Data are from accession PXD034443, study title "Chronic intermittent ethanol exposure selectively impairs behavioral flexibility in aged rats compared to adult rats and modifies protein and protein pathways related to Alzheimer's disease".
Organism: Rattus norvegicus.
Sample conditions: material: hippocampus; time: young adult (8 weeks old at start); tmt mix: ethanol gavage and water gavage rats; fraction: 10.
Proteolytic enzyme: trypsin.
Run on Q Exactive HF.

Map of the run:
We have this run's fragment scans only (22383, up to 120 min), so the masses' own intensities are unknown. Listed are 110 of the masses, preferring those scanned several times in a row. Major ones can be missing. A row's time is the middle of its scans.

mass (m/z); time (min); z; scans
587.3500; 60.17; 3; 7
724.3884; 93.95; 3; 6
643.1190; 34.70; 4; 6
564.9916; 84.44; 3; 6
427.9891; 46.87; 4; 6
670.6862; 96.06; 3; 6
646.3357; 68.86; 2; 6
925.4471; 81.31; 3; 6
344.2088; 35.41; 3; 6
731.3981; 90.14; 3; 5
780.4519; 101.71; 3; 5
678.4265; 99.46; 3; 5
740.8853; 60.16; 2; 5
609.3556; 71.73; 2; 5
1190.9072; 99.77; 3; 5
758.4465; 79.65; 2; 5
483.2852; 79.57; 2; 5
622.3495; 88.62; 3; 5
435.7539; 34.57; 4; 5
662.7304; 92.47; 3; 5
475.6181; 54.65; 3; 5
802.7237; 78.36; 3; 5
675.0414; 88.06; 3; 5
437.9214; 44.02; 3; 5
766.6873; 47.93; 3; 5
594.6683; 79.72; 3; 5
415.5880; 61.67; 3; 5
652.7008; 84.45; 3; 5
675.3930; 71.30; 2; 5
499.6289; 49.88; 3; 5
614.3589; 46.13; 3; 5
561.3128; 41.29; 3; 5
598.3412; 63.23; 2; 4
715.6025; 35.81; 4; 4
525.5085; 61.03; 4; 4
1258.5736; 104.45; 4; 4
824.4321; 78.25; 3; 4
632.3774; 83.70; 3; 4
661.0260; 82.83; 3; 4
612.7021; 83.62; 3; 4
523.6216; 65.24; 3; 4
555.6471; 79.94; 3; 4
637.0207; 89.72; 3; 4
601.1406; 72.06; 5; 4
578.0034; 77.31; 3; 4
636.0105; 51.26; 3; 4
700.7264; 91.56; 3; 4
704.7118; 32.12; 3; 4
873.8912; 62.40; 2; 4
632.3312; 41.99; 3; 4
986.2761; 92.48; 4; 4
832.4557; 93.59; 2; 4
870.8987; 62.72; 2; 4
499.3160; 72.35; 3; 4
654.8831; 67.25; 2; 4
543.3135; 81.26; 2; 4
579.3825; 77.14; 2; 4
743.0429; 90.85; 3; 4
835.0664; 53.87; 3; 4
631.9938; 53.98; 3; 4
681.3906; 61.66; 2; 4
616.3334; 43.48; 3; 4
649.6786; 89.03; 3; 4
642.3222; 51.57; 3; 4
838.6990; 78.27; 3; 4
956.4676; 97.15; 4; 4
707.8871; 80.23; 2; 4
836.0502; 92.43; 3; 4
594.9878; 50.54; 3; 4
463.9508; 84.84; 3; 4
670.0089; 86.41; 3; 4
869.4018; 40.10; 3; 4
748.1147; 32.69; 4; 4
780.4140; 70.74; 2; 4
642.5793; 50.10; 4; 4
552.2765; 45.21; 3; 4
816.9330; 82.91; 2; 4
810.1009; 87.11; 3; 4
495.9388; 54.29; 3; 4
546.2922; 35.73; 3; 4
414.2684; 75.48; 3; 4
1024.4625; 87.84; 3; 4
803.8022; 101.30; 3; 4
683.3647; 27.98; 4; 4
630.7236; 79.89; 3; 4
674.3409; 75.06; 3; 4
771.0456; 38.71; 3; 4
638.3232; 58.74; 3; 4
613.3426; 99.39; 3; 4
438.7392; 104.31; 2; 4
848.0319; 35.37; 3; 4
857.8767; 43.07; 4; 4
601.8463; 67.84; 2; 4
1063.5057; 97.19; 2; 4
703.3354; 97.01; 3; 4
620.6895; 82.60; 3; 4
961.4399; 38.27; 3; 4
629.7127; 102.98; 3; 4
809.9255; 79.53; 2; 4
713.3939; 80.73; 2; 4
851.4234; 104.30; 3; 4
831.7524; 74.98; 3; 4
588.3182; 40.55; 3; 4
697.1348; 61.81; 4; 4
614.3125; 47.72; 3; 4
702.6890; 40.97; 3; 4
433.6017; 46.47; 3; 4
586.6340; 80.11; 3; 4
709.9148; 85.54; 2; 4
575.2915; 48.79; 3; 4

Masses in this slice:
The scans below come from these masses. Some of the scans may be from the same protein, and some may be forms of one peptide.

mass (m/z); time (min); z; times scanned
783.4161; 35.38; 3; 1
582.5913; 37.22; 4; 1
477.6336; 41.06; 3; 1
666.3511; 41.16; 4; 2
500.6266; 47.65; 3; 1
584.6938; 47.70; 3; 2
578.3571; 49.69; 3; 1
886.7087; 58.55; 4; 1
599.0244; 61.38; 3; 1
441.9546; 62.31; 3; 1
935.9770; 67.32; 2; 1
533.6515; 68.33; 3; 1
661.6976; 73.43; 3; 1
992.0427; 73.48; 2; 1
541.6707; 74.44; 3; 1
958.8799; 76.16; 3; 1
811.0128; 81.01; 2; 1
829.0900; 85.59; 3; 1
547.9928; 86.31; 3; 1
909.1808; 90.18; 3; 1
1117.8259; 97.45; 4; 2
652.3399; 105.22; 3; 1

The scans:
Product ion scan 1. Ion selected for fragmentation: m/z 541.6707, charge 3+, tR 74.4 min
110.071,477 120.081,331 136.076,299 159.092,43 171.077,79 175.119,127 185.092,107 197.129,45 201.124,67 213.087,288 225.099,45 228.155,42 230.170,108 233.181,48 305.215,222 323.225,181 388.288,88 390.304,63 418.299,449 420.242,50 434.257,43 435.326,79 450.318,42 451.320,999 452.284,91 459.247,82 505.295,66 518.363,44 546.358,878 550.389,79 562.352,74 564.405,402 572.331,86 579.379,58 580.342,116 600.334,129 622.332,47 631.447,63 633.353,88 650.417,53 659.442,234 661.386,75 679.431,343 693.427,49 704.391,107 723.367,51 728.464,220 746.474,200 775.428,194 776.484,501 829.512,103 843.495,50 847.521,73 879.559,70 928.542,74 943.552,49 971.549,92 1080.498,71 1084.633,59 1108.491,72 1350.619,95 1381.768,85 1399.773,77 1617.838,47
Sequence: [TMTpro]-LQISTPDIK[TMTpro]
Assignment confidence: 0.99
From: Interferon regulatory factor 6 (Predicted) (Irf6, A6JH20)
Peak annotations:
- y1, 451.320
- b2, 546.358
- y4, 776.484
- b1, 418.299
- y2, 564.405
- y3, 679.431
- internal PD, 213.087
- b3, 659.442
- intact tag, 305.215
- b4-H2O, 728.464
- b4, 746.474
- internal PD-CO, 185.092
- b5-H2O, 829.512
- b5, 847.521
- internal IS, 201.124
- a3, 631.447
- a1, 390.304
- a2, 518.363

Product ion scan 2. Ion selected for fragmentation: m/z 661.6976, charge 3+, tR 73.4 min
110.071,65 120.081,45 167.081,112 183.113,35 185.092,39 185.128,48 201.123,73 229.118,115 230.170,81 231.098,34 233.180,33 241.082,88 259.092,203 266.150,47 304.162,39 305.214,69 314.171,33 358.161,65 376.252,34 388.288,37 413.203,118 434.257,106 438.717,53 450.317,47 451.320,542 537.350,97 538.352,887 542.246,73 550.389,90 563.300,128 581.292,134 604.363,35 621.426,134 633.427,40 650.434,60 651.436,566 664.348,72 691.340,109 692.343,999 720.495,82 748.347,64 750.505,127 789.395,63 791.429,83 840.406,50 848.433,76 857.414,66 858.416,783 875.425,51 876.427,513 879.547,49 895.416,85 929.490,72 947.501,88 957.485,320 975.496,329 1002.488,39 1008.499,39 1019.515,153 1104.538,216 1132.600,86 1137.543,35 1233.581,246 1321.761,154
Sequence: [TMTpro]-EEEPSVEEVLSK[TMTpro]
Assignment confidence: 0.99
From: a variant or close relative of Beta-adducin (Add2, Q05764)
Peak annotations:
- b3, 692.343
- y2, 538.352
- b5-H2O, 858.416
- y3, 651.436
- y1, 451.320
- b5, 876.427
- b6, 975.496
- b6-H2O, 957.485
- b8, 1233.581
- b7, 1104.538
- internal EE, 259.092
- b2, 563.300
- y4, 750.505
- internal EPSV, 413.203
- internal VE, 229.118
- internal PS-H2O, 167.081
- b1, 434.257
- a6, 947.501
- internal EE-H2O, 241.082
- a5, 848.433
- internal LS, 201.123
- internal PSVEE, 542.246
- a3, 664.348
- intact tag, 305.214
- internal VEE, 358.161
- b4, 789.395
- y5, 879.547
- y3-H2O, 633.427
- internal PS, 185.092
- internal LS-H2O, 183.113
- internal EE-CO, 231.098
Probable second peptide in the scan: [TMTpro]-M[Oxidation]EPLNNLQVAVK[TMTpro], 3+, precursor 660.72. Ions: y2 550.389, b2 581.292, y3 621.426, y4 720.495, b4 791.429, b6 1019.515, b7 1132.600

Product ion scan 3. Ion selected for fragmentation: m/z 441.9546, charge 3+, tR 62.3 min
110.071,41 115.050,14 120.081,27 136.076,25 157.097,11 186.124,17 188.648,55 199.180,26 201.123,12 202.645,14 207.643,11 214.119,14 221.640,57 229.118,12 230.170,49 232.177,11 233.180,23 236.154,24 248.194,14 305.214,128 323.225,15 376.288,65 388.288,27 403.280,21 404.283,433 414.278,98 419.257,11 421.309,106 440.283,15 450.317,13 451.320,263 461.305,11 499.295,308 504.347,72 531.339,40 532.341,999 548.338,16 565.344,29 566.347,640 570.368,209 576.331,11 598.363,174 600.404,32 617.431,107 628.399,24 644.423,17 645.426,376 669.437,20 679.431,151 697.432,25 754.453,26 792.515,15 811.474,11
Sequence: [TMTpro]-VAVALDK[TMTpro]
Assignment confidence: 0.95
From: E3 ubiquitin-protein ligase HERC2 (Herc2, A0A0G2JUC9)
Peak annotations:
- y2, 566.347
- b1, 404.283
- b4, 645.426
- y1, 451.320
- y3, 679.431
- intact tag, 305.214
- a4, 617.431
- a1, 376.288
- y2-H2O, 548.338

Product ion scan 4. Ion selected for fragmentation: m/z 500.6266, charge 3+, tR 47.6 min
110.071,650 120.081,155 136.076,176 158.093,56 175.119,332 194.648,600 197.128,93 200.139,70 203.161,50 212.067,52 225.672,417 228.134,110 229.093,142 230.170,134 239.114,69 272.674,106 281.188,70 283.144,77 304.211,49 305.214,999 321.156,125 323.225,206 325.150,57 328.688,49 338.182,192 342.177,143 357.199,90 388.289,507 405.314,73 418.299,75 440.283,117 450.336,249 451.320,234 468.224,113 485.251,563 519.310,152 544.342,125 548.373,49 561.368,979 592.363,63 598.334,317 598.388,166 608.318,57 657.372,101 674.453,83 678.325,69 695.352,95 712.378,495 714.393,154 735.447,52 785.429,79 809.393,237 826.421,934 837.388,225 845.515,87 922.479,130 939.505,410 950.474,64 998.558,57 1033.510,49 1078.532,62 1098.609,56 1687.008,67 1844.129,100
Sequence: K[TMTpro]QINNIFYR
Assignment confidence: 0.90
Close rivals: [TMTpro]-KQINNIFYR (0.10)
Positional isomers that this scan does not fully resolve.
From: Serine/threonine-protein phosphatase 2A 56 kDa regulatory subunit (Ppp2r5c, A0A8I6A0C3)
Peak annotations (first sequence):
- intact tag, 305.214
- b2, 561.368
- y6, 826.421
- y3, 485.251
- y5, 712.378
- y7, 939.505
- y1, 175.119
- y4, 598.334
- y6-NH3, 809.393
- y2, 338.182
- immonium Y, 136.076
- immonium F, 120.081
- internal INN, 342.177
- internal NN, 229.093
- y7-NH3, 922.479
- y2-NH3, 321.156
- b2-NH3, 544.342
- y3-NH3, 468.224
- internal IN, 228.134
- b2-NH3++, 272.674
- y5-NH3, 695.352
- b3, 674.453
- a1, 405.314
- internal IN-CO, 200.139
- b2++, 281.188
- y1-NH3, 158.093

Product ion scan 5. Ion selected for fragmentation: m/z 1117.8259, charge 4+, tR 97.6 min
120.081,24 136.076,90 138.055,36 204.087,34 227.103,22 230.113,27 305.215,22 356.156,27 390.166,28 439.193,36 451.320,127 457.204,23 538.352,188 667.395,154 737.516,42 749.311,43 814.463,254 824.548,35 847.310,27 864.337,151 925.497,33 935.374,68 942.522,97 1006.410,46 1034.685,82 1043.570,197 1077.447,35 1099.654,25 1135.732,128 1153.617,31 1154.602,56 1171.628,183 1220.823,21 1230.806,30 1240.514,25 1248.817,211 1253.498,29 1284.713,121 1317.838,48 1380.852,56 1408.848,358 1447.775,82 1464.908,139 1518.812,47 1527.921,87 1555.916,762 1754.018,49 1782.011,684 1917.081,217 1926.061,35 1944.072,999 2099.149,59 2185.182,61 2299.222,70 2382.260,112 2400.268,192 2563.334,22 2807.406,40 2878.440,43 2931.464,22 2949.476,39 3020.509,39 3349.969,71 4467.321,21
Sequence: [TMTpro]-K[TMTpro]SPLTIC[Carbamidomethyl]FPEYPGSNTYEDAAAYIQTQFESK[TMTpro]
Assignment confidence: 0.99
From: Guanine nucleotide-binding protein G(o) subunit alpha (Gnao1, P59215)
Peak annotations:
- b8, 1555.916
- b10, 1782.011
- b7, 1408.848
- y4, 814.463
- b6, 1248.817
- y6, 1043.570
- y2, 538.352
- y7, 1171.628
- y3, 667.395
- b5, 1135.732
- y1, 451.320
- y8, 1284.713
- y5, 942.522
- immonium Y, 136.076
- a8, 1527.921
- y9, 1447.775
- b4, 1034.685
- b13, 2099.149
- y7-NH3, 1154.602
- a7, 1380.852
- a10, 1754.018
- y10, 1518.812
- b1, 737.516
- b2, 824.548
- y5-NH3, 925.497
- y7-H2O, 1153.617
- b6-H2O, 1230.806
- internal PEY, 390.166
- internal QT, 230.113
- internal PGSN, 356.156
- immonium F, 120.081
- internal PGSNT, 457.204
- intact tag, 305.215
- internal PE, 227.103
- a6, 1220.823

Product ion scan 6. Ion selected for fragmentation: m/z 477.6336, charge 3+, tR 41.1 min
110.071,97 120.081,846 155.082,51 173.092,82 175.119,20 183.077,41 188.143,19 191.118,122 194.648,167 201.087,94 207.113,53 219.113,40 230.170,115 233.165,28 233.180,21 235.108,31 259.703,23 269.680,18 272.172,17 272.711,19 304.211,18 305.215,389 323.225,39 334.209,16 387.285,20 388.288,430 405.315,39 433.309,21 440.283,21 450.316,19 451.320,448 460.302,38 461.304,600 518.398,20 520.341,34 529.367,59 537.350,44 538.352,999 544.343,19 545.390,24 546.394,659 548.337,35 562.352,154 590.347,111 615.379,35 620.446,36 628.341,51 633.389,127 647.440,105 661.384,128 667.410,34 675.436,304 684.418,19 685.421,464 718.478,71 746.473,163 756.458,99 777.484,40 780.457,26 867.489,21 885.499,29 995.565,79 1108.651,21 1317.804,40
Sequence: LK[TMTpro]EAFSK[TMTpro]
Assignment confidence: 0.99
From: Aquaporin-4 (Aqp4, P47863)
Peak annotations:
- y2, 538.352
- immonium F, 120.081
- b2, 546.394
- y3, 685.421
- y1, 451.320
- intact tag, 305.215
- b3, 675.436
- b4, 746.473
- internal K[TMTpro]E, 562.352
- internal K[TMTpro]EA, 633.389
- internal AF-CO, 191.118
- a3, 647.440
- y4, 756.458
- internal EA, 201.087
- internal EA-CO, 173.092
- a4, 718.478
- b2-NH3, 529.367
- internal FS-CO, 207.113
- internal EA-H2O, 183.077
- internal AF, 219.113
- y6, 1317.804
- internal K[TMTpro]EA-H2O, 615.379
- y3-H2O, 667.410
- y2-H2O, 520.341
- internal FS, 235.108
- y5, 885.499
- internal K[TMTpro]EAF, 780.457
- y5-H2O, 867.489
- y1-H2O, 433.309
- a2, 518.398
- internal K[TMTpro]E-H2O, 544.343
- y2++, 269.680
- y3-H2O++, 334.209

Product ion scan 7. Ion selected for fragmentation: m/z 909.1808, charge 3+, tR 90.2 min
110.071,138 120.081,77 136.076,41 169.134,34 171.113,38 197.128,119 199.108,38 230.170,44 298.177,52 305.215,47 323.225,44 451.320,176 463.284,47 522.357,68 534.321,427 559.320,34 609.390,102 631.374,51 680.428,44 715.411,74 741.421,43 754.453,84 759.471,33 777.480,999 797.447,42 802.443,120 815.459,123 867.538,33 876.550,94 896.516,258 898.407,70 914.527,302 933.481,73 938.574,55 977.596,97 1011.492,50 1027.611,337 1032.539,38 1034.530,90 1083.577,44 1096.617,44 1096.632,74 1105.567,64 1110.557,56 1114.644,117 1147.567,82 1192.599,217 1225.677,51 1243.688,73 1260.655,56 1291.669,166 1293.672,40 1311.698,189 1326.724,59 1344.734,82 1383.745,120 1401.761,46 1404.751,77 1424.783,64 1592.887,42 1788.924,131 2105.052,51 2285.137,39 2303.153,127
Sequence: [TMTpro]-SAAPPSVLSETGFSLTVPASAK[TMTpro]
Assignment confidence: 0.99
From: Reticulon-3 (Rtn3, Q6RJR6)
Peak annotations:
- y5, 777.480
- b3, 534.321
- b8, 1027.611
- b7, 914.527
- b7-H2O, 896.516
- y1, 451.320
- b6, 815.459
- b12-H2O, 1383.745
- internal VP, 197.128
- b9, 1114.644
- y3, 609.390
- y7, 977.596
- y6, 876.550
- b11, 1344.734
- immonium F, 120.081
- b9-H2O, 1096.632
- b10, 1243.688
- y2, 522.357
- b11-H2O, 1326.724
- internal TVP, 298.177
- b10-H2O, 1225.677
- b4, 631.374
- intact tag, 305.215
- b2, 463.284
- b12, 1401.761
- y4, 680.428
- y19++, 1096.617
- b6-H2O, 797.447
- internal VP-CO, 169.134
- y5-H2O, 759.471

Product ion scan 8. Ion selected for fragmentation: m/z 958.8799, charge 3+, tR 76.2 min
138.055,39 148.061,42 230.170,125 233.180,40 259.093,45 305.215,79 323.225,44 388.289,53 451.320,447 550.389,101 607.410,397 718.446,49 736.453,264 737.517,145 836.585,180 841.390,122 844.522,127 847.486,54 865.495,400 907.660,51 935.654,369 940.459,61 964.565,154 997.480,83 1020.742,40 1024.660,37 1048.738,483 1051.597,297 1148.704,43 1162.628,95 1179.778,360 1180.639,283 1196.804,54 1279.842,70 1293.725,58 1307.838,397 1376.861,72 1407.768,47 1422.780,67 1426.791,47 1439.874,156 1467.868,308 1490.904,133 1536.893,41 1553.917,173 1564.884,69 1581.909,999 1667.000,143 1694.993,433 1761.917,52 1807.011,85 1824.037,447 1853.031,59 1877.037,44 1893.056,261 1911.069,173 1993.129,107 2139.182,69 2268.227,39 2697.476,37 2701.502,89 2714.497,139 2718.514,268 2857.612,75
Sequence: [TMTpro]-K[TMTpro]VVLMQC[Carbamidomethyl]NIESVEEGVK[TMTpro]
Assignment confidence: 0.99
From: Nuclear receptor-binding protein (Nrbp1, A0A8I6GAD6)
Peak annotations:
- b8, 1581.909
- b4, 1048.738
- y1, 451.320
- b10, 1824.037
- b9, 1694.993
- y5, 865.495
- b6, 1307.838
- y3, 607.410
- b3, 935.654
- b5, 1179.778
- b7, 1467.868
- y7, 1051.597
- y8, 1180.639
- y4, 736.453
- b11-H2O, 1893.056
- b2, 836.585
- a8, 1553.917
- b11, 1911.069
- a7, 1439.874
- y6, 964.565
- b1, 737.517
- a9, 1667.000
- b12-NH3, 1993.129
- y2, 550.389
- y8-H2O, 1162.628
- b10-NH3, 1807.011
- intact tag, 305.215
- a6, 1279.842
- b8-NH3, 1564.884
- b13, 2139.182
- y9, 1293.725
- y5-H2O, 847.486
- a3, 907.660
- y4-H2O, 718.446
- y10, 1407.768
- internal EE, 259.093
- a4, 1020.742
- b14, 2268.227

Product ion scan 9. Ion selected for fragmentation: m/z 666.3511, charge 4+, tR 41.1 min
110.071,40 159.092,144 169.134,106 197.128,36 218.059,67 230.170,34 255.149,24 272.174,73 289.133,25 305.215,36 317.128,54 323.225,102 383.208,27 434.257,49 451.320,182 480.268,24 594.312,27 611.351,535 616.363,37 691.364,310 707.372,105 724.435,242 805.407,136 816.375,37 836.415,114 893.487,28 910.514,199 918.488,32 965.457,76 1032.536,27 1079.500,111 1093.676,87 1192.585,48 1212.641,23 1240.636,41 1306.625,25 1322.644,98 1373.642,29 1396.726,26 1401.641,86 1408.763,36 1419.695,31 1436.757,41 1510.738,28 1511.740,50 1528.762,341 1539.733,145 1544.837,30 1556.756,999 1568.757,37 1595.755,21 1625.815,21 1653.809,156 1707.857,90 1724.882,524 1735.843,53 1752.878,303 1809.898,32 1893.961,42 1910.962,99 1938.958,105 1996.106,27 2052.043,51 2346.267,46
Sequence: [TMTpro]-C[Carbamidomethyl]GVETSNNRPHPVWLC[Carbamidomethyl]K[TMTpro]
Assignment confidence: 0.99
From: Rabphilin-3A (Rph3a, P47709)
Peak annotations:
- b11, 1556.756
- y2, 611.351
- a13, 1724.882
- a11, 1528.762
- b13, 1752.878
- y3, 724.435
- y4, 910.514
- y1, 451.320
- b12, 1653.809
- b11-NH3, 1539.733
- immonium W, 159.092
- internal PV-CO, 169.134
- b14, 1938.958
- a14, 1910.962
- b9, 1322.644
- b13-NH3, 1735.843
- b15, 2052.043
- immonium H, 110.071
- internal PV, 197.128
- intact tag, 305.215
- b10, 1419.695
- y4-NH3, 893.487
- internal PVW, 383.208
- a12, 1625.815

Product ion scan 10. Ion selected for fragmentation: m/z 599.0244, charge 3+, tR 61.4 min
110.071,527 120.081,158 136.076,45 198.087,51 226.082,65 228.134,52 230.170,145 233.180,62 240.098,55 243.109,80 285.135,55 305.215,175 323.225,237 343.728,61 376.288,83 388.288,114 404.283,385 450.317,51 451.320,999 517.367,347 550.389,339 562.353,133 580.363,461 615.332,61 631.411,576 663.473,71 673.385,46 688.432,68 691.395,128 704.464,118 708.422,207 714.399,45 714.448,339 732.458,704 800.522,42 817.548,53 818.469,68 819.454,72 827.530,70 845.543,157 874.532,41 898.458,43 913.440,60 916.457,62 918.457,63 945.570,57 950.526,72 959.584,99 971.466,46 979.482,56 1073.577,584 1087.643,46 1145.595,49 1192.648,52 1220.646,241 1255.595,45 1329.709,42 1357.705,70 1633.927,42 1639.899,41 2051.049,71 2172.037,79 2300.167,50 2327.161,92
Sequence: [TMTpro]-VLNTLNQQEK[TMTpro]
Assignment confidence: 0.99
From: Golgi brefeldin A resistant guanine nucleotide exchange factor 1 (Gbf1, F1M8X9)
Peak annotations:
- y1, 451.320
- b4, 732.458
- b3, 631.411
- y2, 580.363
- b1, 404.283
- b2, 517.367
- b4-H2O, 714.448
- y3, 708.422
- intact tag, 305.215
- b5, 845.543
- y2-H2O, 562.353
- y3-NH3, 691.395
- a4, 704.464
- b6, 959.584
- a1, 376.288
- internal NQ, 243.109
- y4-NH3, 819.454
- y5, 950.526
- b5-H2O, 827.530
- y4-H2O, 818.469
- a5, 817.548
- internal LN, 228.134
- b7, 1087.643

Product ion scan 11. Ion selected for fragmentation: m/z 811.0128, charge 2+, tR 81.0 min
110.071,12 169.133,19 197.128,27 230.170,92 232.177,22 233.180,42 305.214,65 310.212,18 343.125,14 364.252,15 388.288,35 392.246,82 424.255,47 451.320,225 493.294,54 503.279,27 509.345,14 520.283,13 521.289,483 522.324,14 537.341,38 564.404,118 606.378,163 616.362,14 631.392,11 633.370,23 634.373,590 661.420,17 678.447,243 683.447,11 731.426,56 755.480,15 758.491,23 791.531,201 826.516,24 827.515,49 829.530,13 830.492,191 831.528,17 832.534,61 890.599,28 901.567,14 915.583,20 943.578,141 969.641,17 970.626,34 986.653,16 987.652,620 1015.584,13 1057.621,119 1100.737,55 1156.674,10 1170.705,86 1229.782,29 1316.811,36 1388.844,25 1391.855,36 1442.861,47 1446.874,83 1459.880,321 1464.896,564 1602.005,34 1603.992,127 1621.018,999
Sequence: [TMTpro]-SEIPVINLK[TMTpro]
Assignment confidence: 0.99
From: Reticulon-3 (Rtn3, Q6RJR6)
Peak annotations:
- p, 1621.018
- y6, 987.652
- b3, 634.373
- b2, 521.289
- y3, 678.447
- y1, 451.320
- y4, 791.531
- b5, 830.492
- a3, 606.378
- b6, 943.578
- b7, 1057.621
- y2, 564.404
- b8, 1170.705
- b1, 392.246
- intact tag, 305.214
- b4, 731.426
- y7, 1100.737
- a2, 493.294
- internal PVIN, 424.255
- internal PVINL, 537.341
- y6-NH3, 970.626
- y8, 1229.782
- y5, 890.599
- internal PV, 197.128
- b2-H2O, 503.279
- a6, 915.583
- internal PV-CO, 169.133
- internal IPV, 310.212
- y3-NH3, 661.420
- a1, 364.252
- b3-H2O, 616.362

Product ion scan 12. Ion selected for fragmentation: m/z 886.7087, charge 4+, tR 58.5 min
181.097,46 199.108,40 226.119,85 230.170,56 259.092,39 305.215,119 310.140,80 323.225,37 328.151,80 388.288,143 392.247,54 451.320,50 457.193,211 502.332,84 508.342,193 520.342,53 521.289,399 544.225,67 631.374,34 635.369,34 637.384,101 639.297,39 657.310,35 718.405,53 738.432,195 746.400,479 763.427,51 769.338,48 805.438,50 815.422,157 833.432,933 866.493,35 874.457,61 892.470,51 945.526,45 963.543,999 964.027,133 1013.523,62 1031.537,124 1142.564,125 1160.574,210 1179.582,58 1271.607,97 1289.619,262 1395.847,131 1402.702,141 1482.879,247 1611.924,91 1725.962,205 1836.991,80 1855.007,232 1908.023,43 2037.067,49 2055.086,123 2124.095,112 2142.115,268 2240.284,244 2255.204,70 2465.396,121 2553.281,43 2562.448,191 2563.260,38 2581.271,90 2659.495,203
Sequence: [TMTpro]-SEPQSPTEELSEAENESK[TMTpro]PQTEGK[TMTpro]
Assignment confidence: 0.99
From: Sorting nexin 19 (Snx19, D3ZXB9)
Peak annotations:
- y6, 963.543
- b5, 833.432
- b4, 746.400
- b2, 521.289
- y14, 2142.115
- b9, 1289.619
- y8, 1482.879
- y11, 1855.007
- internal PTEE, 457.193
- b8, 1160.574
- y10, 1725.962
- y4, 738.432
- y2, 508.342
- b5-H2O, 815.422
- b10, 1402.702
- y7, 1395.847
- b8-H2O, 1142.564
- b7, 1031.537
- y13, 2055.086
- intact tag, 305.215
- y14-H2O, 2124.095
- y3, 637.384
- b9-H2O, 1271.607
- y9, 1611.924
- b18, 2581.271
- internal PQ, 226.119
- internal SK[TMTpro]-H2O, 502.332
- y11-H2O, 1836.991
- internal PTE, 328.151
- internal PTE-H2O, 310.140
- y15, 2255.204
- b7-H2O, 1013.523
- b1, 392.247
- a4, 718.405
- internal SK[TMTpro], 520.342
- internal NESK[TMTpro], 763.427
- y1, 451.320
- a5, 805.438
- y13-H2O, 2037.067
- internal PT-H2O, 181.097
- y6-H2O, 945.526
- y12-H2O, 1908.023
- a18, 2553.281
- internal PT, 199.108
- internal EE, 259.092
- b18-H2O, 2563.260
- y5, 866.493
- internal PTEELS, 657.310

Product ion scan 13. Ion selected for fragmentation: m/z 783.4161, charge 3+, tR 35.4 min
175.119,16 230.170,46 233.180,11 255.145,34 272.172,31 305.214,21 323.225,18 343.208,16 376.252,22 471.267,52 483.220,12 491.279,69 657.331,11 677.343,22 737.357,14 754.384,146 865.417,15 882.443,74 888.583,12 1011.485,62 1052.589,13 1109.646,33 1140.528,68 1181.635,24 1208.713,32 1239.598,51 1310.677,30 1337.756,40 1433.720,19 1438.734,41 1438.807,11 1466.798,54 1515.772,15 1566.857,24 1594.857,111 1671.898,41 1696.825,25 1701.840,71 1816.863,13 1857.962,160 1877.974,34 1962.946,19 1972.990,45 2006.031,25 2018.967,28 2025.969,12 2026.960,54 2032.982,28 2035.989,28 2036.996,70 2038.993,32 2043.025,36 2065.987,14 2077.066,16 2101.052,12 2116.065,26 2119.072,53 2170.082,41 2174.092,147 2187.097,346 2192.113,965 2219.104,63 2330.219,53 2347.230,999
Sequence: [TMTpro]-ADGEK[TMTpro]VEEQPGEQAPR
Assignment confidence: 0.99
From: Hepatoma-derived growth factor-related protein 2 (Hdgfl2, Q925G1)
Peak annotations:
- y14, 1857.962
- y7, 754.384
- b9, 1594.857
- y8, 882.443
- b2, 491.279
- y10, 1140.528
- y9, 1011.485
- b8, 1466.798
- y4, 471.267
- y11, 1239.598
- y15, 1972.990
- y12, 1671.898
- b7, 1337.756
- b12, 1877.974
- y2-NH3, 255.145
- b5, 1109.646
- b6, 1208.713
- y2, 272.172
- b13, 2006.031
- a9, 1566.857
- b4, 677.343
- b1, 376.252
- intact tag, 305.214
- y3, 343.208
- b14, 2077.066
- y1, 175.119
- y8-NH3, 865.417
- y7-NH3, 737.357
- internal PGEQA, 483.220
- y6, 657.331
- a8, 1438.807

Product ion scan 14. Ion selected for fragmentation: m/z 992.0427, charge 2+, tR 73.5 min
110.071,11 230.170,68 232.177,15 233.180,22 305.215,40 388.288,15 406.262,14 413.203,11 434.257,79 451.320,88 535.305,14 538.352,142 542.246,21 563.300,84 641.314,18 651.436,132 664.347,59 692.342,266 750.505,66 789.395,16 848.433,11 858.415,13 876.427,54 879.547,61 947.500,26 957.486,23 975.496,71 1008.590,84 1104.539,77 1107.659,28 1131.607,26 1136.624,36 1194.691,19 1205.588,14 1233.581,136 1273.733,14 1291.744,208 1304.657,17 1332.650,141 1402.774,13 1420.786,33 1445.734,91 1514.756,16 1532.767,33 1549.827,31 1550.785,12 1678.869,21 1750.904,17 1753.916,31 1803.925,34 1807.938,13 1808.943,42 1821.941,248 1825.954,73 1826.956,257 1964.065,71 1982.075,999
Same neutral mass as scan 2, at another charge and at about the same time. Shared peaks include that scan's b6, b7, b8, y1, y2, y3, y4 and y5.
Sequence: [TMTpro]-EEEPSVEEVLSK[TMTpro]
Assignment confidence: 0.99
From: a variant or close relative of Beta-adducin (Add2, Q05764)
Peak annotations:
- b3, 692.342
- y9, 1291.744
- y2, 538.352
- b9, 1332.650
- b8, 1233.581
- y3, 651.436
- b10, 1445.734
- y1, 451.320
- b2, 563.300
- y6, 1008.590
- b1, 434.257
- b7, 1104.539
- b6, 975.496
- y4, 750.505
- y5, 879.547
- a3, 664.347
- b5, 876.427
- intact tag, 305.215
- b11, 1532.767
- y10, 1420.786
- y11, 1549.827
- y7, 1107.659
- a6, 947.500
- b6-H2O, 957.486
- internal PSVEE, 542.246
- y8, 1194.691
- internal PSVEEV, 641.314
- a9, 1304.657
- b4, 789.395
- b11-H2O, 1514.756
- a2, 535.305
- y9-H2O, 1273.733
- a1, 406.262
- a8, 1205.588
- b5-H2O, 858.415
- y10-H2O, 1402.774
- a5, 848.433
- internal EPSV, 413.203

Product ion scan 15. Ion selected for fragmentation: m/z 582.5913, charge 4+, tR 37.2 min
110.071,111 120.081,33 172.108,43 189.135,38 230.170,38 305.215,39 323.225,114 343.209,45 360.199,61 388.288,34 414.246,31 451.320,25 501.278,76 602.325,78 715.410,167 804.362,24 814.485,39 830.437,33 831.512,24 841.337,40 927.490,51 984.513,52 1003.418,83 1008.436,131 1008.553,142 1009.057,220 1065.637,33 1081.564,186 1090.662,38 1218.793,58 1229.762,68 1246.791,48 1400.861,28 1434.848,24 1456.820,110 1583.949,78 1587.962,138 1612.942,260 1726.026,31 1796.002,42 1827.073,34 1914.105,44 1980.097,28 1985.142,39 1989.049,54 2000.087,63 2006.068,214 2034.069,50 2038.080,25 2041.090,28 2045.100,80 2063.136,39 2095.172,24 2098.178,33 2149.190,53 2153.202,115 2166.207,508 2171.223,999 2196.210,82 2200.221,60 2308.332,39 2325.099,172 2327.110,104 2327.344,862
Sequence: [TMTpro]-RAPGQK[TMTpro]PGPDLTSAPGR[Methyl]
Assignment confidence: 0.90
From: Rabphilin-3A (Rph3a, P47709)
Peak annotations:
- p, 2327.344
- b10, 1612.942
- y11, 1081.564
- y7, 715.410
- y6, 602.325
- y5, 501.278
- b6-NH3, 1229.762
- a6, 1218.793
- y10, 984.513
- y9, 927.490
- b6, 1246.791
- y3, 343.209
- b13, 1914.105
- y3++, 172.108
- y15, 1796.002
- b14, 1985.142
- b5, 814.485
- intact tag, 305.215
- y1, 189.135
- b12, 1827.073
- y8, 830.437
- b11, 1726.026
- y4, 414.246
- b8, 1400.861

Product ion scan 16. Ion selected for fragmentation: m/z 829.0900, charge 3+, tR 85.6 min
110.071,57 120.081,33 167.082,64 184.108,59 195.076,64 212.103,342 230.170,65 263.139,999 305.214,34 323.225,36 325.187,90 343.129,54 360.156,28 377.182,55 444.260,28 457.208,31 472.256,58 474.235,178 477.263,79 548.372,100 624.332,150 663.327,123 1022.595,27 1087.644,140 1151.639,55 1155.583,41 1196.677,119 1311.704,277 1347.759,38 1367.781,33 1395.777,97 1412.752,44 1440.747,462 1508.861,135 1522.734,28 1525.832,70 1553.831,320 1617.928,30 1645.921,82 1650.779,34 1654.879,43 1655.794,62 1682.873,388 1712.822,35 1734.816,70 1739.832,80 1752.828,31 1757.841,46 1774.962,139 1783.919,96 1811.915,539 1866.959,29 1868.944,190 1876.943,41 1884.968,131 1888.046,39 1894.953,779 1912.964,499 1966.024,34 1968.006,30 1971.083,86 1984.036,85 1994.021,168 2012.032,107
Sequence: [TMTpro]-GDADTK[TMTpro]DELEETVPNPF
Assignment confidence: 0.99
From: Beta-adducin (Add2, Q05764)
Peak annotations:
- y2, 263.139
- b12-H2O, 1894.953
- b11, 1811.915
- b12, 1912.964
- b8, 1440.747
- b10, 1682.873
- internal PN, 212.103
- b9, 1553.831
- b7, 1311.704
- y4, 474.235
- b13-H2O, 1994.021
- a12, 1884.968
- b4, 663.327
- b6, 1196.677
- b13, 2012.032
- a11, 1783.919
- a13, 1984.036
- b2, 477.263
- a9, 1525.832
- internal PN-CO, 184.108
- y3, 377.182
- a8, 1412.752
- a10, 1654.879
- intact tag, 305.214
- immonium F, 120.081
- y4-NH3, 457.208
- y3-NH3, 360.156

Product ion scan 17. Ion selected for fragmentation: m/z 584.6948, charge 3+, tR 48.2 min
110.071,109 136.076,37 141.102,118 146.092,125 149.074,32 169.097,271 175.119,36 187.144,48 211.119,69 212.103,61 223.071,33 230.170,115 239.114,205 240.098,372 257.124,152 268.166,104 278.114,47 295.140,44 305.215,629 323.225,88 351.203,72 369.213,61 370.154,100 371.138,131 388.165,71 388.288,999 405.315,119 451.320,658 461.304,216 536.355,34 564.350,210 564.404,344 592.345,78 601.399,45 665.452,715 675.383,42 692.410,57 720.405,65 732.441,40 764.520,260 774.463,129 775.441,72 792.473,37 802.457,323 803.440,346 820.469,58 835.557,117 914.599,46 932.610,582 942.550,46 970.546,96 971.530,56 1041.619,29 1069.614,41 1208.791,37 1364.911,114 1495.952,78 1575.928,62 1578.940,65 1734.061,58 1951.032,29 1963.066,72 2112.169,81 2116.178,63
Sequence: QQMK[TMTpro]PAVTIK[TMTpro]
Assignment confidence: 0.99
From: COMM domain containing 2 (Predicted), isoform CRA_c (Commd2, A6JVG7)
Peak annotations:
- y3, 665.452
- y1, 451.320
- intact tag, 305.215
- y6, 932.610
- b2-NH3, 240.098
- b4-NH3, 803.440
- y2, 564.404
- b4-H2O, 802.457
- internal PA, 169.097
- y4, 764.520
- internal MK[TMTpro], 564.350
- b2-H2O, 239.114
- b2, 257.124
- b3-NH3, 371.138
- internal PA-CO, 141.102
- y5, 835.557
- y7, 1364.911
- internal PAV, 268.166
- b3-H2O, 370.154
- b6-H2O, 970.546
- y8, 1495.952
- b3, 388.165
- internal PAVT, 369.213
- b4, 820.469
- internal QMK[TMTpro], 692.410
- b6-NH3, 971.530
- y6-H2O, 914.599
- internal K[TMTpro]PA, 601.399
- b7-H2O, 1069.614
- internal MK[TMTpro]PA, 732.441
- a4, 792.473
- internal MK[TMTpro]-CO, 536.355

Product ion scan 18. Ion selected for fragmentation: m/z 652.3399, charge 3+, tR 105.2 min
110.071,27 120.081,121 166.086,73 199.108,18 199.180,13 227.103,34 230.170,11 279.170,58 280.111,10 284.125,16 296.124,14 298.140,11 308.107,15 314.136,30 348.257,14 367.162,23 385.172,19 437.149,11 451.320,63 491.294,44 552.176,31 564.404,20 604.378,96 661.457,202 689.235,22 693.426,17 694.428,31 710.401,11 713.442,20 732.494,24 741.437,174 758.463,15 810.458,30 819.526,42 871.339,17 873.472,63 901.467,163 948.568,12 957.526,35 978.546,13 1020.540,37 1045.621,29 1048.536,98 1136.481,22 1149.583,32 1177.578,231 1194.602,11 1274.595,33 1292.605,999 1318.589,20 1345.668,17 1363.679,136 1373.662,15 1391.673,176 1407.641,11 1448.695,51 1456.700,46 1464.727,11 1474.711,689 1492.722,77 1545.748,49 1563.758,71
Sequence: [TMTpro]-WIHC[Carbamidomethyl]FEDVTAIIF
Assignment confidence: 0.99
From: Guanine nucleotide-binding protein G(o) subunit alpha (Gnao1, P59215)
Peak annotations:
- b7, 1292.605
- b9-H2O, 1474.711
- b6, 1177.578
- b8, 1391.673
- b3, 741.437
- b4, 901.467
- a8, 1363.679
- immonium F, 120.081
- b5, 1048.536
- b2, 604.378
- b9, 1492.722
- y1, 166.086
- b10, 1563.758
- a4, 873.472
- y2, 279.170
- b10-H2O, 1545.748
- b1, 491.294
- a5, 1020.540
- b7-H2O, 1274.595
- a6, 1149.583
- internal C[Carbamidomethyl]FED, 552.176
- immonium H, 110.071
- a3, 713.442
- internal C[Carbamidomethyl]F, 308.107
- b8-H2O, 1373.662
- internal C[Carbamidomethyl]FE, 437.149
- y12, 1464.727
- internal C[Carbamidomethyl]F-CO, 280.111

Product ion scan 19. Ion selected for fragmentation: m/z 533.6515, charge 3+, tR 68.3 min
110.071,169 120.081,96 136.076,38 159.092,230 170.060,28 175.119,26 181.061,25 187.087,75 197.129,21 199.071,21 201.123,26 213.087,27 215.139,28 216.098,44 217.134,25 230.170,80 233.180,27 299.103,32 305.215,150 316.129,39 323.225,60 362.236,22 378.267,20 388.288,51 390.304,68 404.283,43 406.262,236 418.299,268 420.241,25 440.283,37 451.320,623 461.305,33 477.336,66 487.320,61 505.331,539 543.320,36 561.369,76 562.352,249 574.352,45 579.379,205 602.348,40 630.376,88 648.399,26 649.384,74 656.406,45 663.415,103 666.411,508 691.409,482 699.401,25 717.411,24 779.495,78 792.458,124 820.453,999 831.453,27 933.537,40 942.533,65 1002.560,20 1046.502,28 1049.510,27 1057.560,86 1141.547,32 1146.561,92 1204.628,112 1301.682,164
Sequence: [TMTpro]-TVWEISQK[TMTpro]
Assignment confidence: 0.99
From: Ribonucleoside-diphosphate reductase (Rrm1, A0A8I5Y915)
Peak annotations:
- b4, 820.453
- y1, 451.320
- b2, 505.331
- y3, 666.411
- b3, 691.409
- y2-NH3, 562.352
- b1, 406.262
- immonium W, 159.092
- y2, 579.379
- intact tag, 305.215
- a4, 792.458
- a3, 663.415
- y4, 779.495
- y2-H2O, 561.369
- y3-NH3, 649.384
- a2, 477.336
- b2-H2O, 487.320
- internal SQ, 216.098
- b5, 933.537
- internal WE, 316.129
- internal IS, 201.123
- y3-H2O, 648.399
- a1, 378.267
- b6-H2O, 1002.560

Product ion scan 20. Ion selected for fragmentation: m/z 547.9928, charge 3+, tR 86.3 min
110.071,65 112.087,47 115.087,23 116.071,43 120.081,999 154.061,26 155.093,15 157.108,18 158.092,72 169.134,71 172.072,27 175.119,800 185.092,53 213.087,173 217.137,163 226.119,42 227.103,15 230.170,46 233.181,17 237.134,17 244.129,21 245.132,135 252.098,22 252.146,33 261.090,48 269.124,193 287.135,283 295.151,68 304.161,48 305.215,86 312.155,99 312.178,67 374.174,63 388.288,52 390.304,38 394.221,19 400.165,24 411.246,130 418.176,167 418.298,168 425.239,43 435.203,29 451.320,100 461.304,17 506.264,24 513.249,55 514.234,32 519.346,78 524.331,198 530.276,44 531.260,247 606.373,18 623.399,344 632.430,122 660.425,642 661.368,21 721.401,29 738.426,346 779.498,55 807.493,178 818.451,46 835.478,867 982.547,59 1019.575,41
Sequence: [TMTpro]-LEIFPDVLVHR
Assignment confidence: 0.99
From: E3 ubiquitin-protein ligase HERC2 (Herc2, A0A0G2JUC9)
Peak annotations:
- immonium F, 120.081
- y7, 835.478
- y1, 175.119
- b3, 660.425
- y6, 738.426
- y5, 623.399
- y4, 524.331
- b4, 807.493
- internal PD, 213.087
- b1, 418.298
- y3, 411.246
- a3, 632.430
- internal PDV, 312.155
- intact tag, 305.215
- a2, 519.346
- y1-NH3, 158.092
- y2-NH3, 295.151
- y2, 312.178
- immonium H, 110.071
- y8, 982.547
- a4, 779.498
- internal PD-CO, 185.092
- immonium R-NH3, 112.087
- y7-NH3, 818.451
- internal PDVL, 425.239
- b6, 1019.575
- a1, 390.304
- y6-NH3, 721.401
- internal PDVLVH, 661.368
- y3-NH3, 394.221
- y5-NH3, 606.373
- y1-H2O, 157.108
- internal VH, 237.134

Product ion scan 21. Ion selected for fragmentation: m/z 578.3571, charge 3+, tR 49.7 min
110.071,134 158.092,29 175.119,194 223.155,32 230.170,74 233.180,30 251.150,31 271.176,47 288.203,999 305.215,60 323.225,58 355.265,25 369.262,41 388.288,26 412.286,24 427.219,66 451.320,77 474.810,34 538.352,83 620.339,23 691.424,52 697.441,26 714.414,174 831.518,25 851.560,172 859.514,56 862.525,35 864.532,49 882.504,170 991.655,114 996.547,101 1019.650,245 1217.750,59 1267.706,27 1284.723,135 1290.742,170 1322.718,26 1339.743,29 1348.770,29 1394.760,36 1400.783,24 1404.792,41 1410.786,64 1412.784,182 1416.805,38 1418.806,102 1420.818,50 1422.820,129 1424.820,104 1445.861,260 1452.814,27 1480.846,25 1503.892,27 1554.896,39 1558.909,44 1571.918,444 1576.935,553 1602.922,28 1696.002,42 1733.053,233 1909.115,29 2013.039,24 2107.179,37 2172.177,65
Sequence: [TMTpro]-K[TMTpro]NPAPTIDIR
Assignment confidence: 0.99
From: Gamma-aminobutyric acid receptor subunit gamma-2 (Gabrg2, P18508)
Peak annotations:
- y2, 288.203
- b8, 1445.861
- b4, 1019.650
- p, 1733.053
- y1, 175.119
- y6, 714.414
- b2, 851.560
- y8, 882.504
- a4, 991.655
- y9, 996.547
- internal PTID, 427.219
- intact tag, 305.215
- b6, 1217.750
- y2-NH3, 271.176
- b1++, 369.262
- b3++, 474.810
- y1-NH3, 158.092

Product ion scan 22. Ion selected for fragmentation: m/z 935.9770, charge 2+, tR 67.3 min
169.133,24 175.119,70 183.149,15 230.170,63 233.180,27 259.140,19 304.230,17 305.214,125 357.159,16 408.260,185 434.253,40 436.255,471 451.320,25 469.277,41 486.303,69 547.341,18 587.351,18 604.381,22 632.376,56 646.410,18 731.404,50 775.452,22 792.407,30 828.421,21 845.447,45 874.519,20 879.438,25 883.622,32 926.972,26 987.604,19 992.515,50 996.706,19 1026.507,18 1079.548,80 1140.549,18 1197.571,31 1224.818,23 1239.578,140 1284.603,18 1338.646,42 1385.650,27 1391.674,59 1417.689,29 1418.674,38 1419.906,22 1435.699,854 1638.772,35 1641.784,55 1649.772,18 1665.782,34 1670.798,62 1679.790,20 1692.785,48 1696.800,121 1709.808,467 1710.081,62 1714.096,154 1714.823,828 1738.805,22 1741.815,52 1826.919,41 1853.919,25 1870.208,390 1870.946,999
Sequence: [TMTpro]-MPVC[Carbamidomethyl]SFNGSTPITR
Assignment confidence: 0.99
From: Reticulon-3 (Rtn3, Q6RJR6)
Peak annotations:
- p, 1870.946
- y13, 1435.699
- b1, 436.255
- a1, 408.260
- y11, 1239.578
- intact tag, 305.214
- y10, 1079.548
- y1, 175.119
- y4, 486.303
- b3, 632.376
- y9, 992.515
- y7, 731.404
- y8, 845.447
- y12, 1338.646
- y4-NH3, 469.277
- y13-NH3, 1418.674
- b8, 1197.571
- b4, 792.407
- y13-H2O, 1417.689
- b10, 1385.650
- p-H2O++, 926.972
- b5, 879.438
- a3, 604.381
- y8-NH3, 828.421
- y2-NH3, 259.140
- b9, 1284.603
- y5, 587.351
- b6, 1026.507
- b7, 1140.549
- internal PVC[Carbamidomethyl], 357.159

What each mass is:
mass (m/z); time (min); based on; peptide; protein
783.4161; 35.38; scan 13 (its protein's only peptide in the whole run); [TMTpro]-ADGEK[TMTpro]VEEQPGEQAPR; Hdgfl2 (rests on one peptide)
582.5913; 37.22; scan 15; [TMTpro]-RAPGQK[TMTpro]PGPDLTSAPGR[Methyl]; Rph3a
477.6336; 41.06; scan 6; LK[TMTpro]EAFSK[TMTpro]; Aqp4
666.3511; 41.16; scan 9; [TMTpro]-C[Carbamidomethyl]GVETSNNRPHPVWLC[Carbamidomethyl]K[TMTpro]; Rph3a
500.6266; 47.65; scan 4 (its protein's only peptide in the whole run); K[TMTpro]QINNIFYR (site uncertain); Ppp2r5c (rests on one peptide)
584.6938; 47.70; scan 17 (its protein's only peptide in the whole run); QQMK[TMTpro]PAVTIK[TMTpro]; Commd2 (rests on one peptide)
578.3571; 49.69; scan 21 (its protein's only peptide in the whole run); [TMTpro]-K[TMTpro]NPAPTIDIR; Gabrg2 (rests on one peptide)
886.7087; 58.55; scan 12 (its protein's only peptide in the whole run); [TMTpro]-SEPQSPTEELSEAENESK[TMTpro]PQTEGK[TMTpro]; Snx19 (rests on one peptide)
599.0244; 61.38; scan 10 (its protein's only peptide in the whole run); [TMTpro]-VLNTLNQQEK[TMTpro]; Gbf1 (rests on one peptide)
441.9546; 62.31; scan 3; [TMTpro]-VAVALDK[TMTpro]; Herc2
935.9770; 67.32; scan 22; [TMTpro]-MPVC[Carbamidomethyl]SFNGSTPITR; Rtn3
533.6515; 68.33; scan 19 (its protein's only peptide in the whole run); [TMTpro]-TVWEISQK[TMTpro]; Rrm1 (rests on one peptide)
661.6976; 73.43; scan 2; [TMTpro]-EEEPSVEEVLSK[TMTpro]; a variant or close relative of Add2
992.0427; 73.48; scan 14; [TMTpro]-EEEPSVEEVLSK[TMTpro]; a variant or close relative of Add2
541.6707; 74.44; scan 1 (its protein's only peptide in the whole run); [TMTpro]-LQISTPDIK[TMTpro]; Irf6 (rests on one peptide)
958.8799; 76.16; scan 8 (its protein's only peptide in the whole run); [TMTpro]-K[TMTpro]VVLMQC[Carbamidomethyl]NIESVEEGVK[TMTpro]; Nrbp1 (rests on one peptide)
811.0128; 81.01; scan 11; [TMTpro]-SEIPVINLK[TMTpro]; Rtn3
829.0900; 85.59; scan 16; [TMTpro]-GDADTK[TMTpro]DELEETVPNPF; Add2
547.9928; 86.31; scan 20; [TMTpro]-LEIFPDVLVHR; Herc2
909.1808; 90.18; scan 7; [TMTpro]-SAAPPSVLSETGFSLTVPASAK[TMTpro]; Rtn3
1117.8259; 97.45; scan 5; [TMTpro]-K[TMTpro]SPLTIC[Carbamidomethyl]FPEYPGSNTYEDAAAYIQTQFESK[TMTpro]; Gnao1
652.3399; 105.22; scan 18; [TMTpro]-WIHC[Carbamidomethyl]FEDVTAIIF; Gnao1

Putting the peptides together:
- Scans 2, 14 and 16: 2 peptides of Beta-adducin (Add2, Q05764) or of its close relatives.
- Scans 3 and 20: 2 peptides of E3 ubiquitin-protein ligase HERC2 (Herc2, A0A0G2JUC9). These scans cover residues 2823-2833 and 3885-3891 of its 4836 residues.
- Scans 5 and 18: 2 peptides of Guanine nucleotide-binding protein G(o) subunit alpha (Gnao1, P59215). These scans cover residues 212-224 and 281-311 of its 354 residues.
- Scans 7, 11 and 22: 3 peptides of Reticulon-3 (Rtn3, Q6RJR6). These scans cover residues 337-345, 352-365 and 539-560 of its 940 residues.
- Scans 9 and 15: 2 peptides of Rabphilin-3A (Rph3a, P47709). These scans cover residues 122-138 and 207-223 of its 684 residues.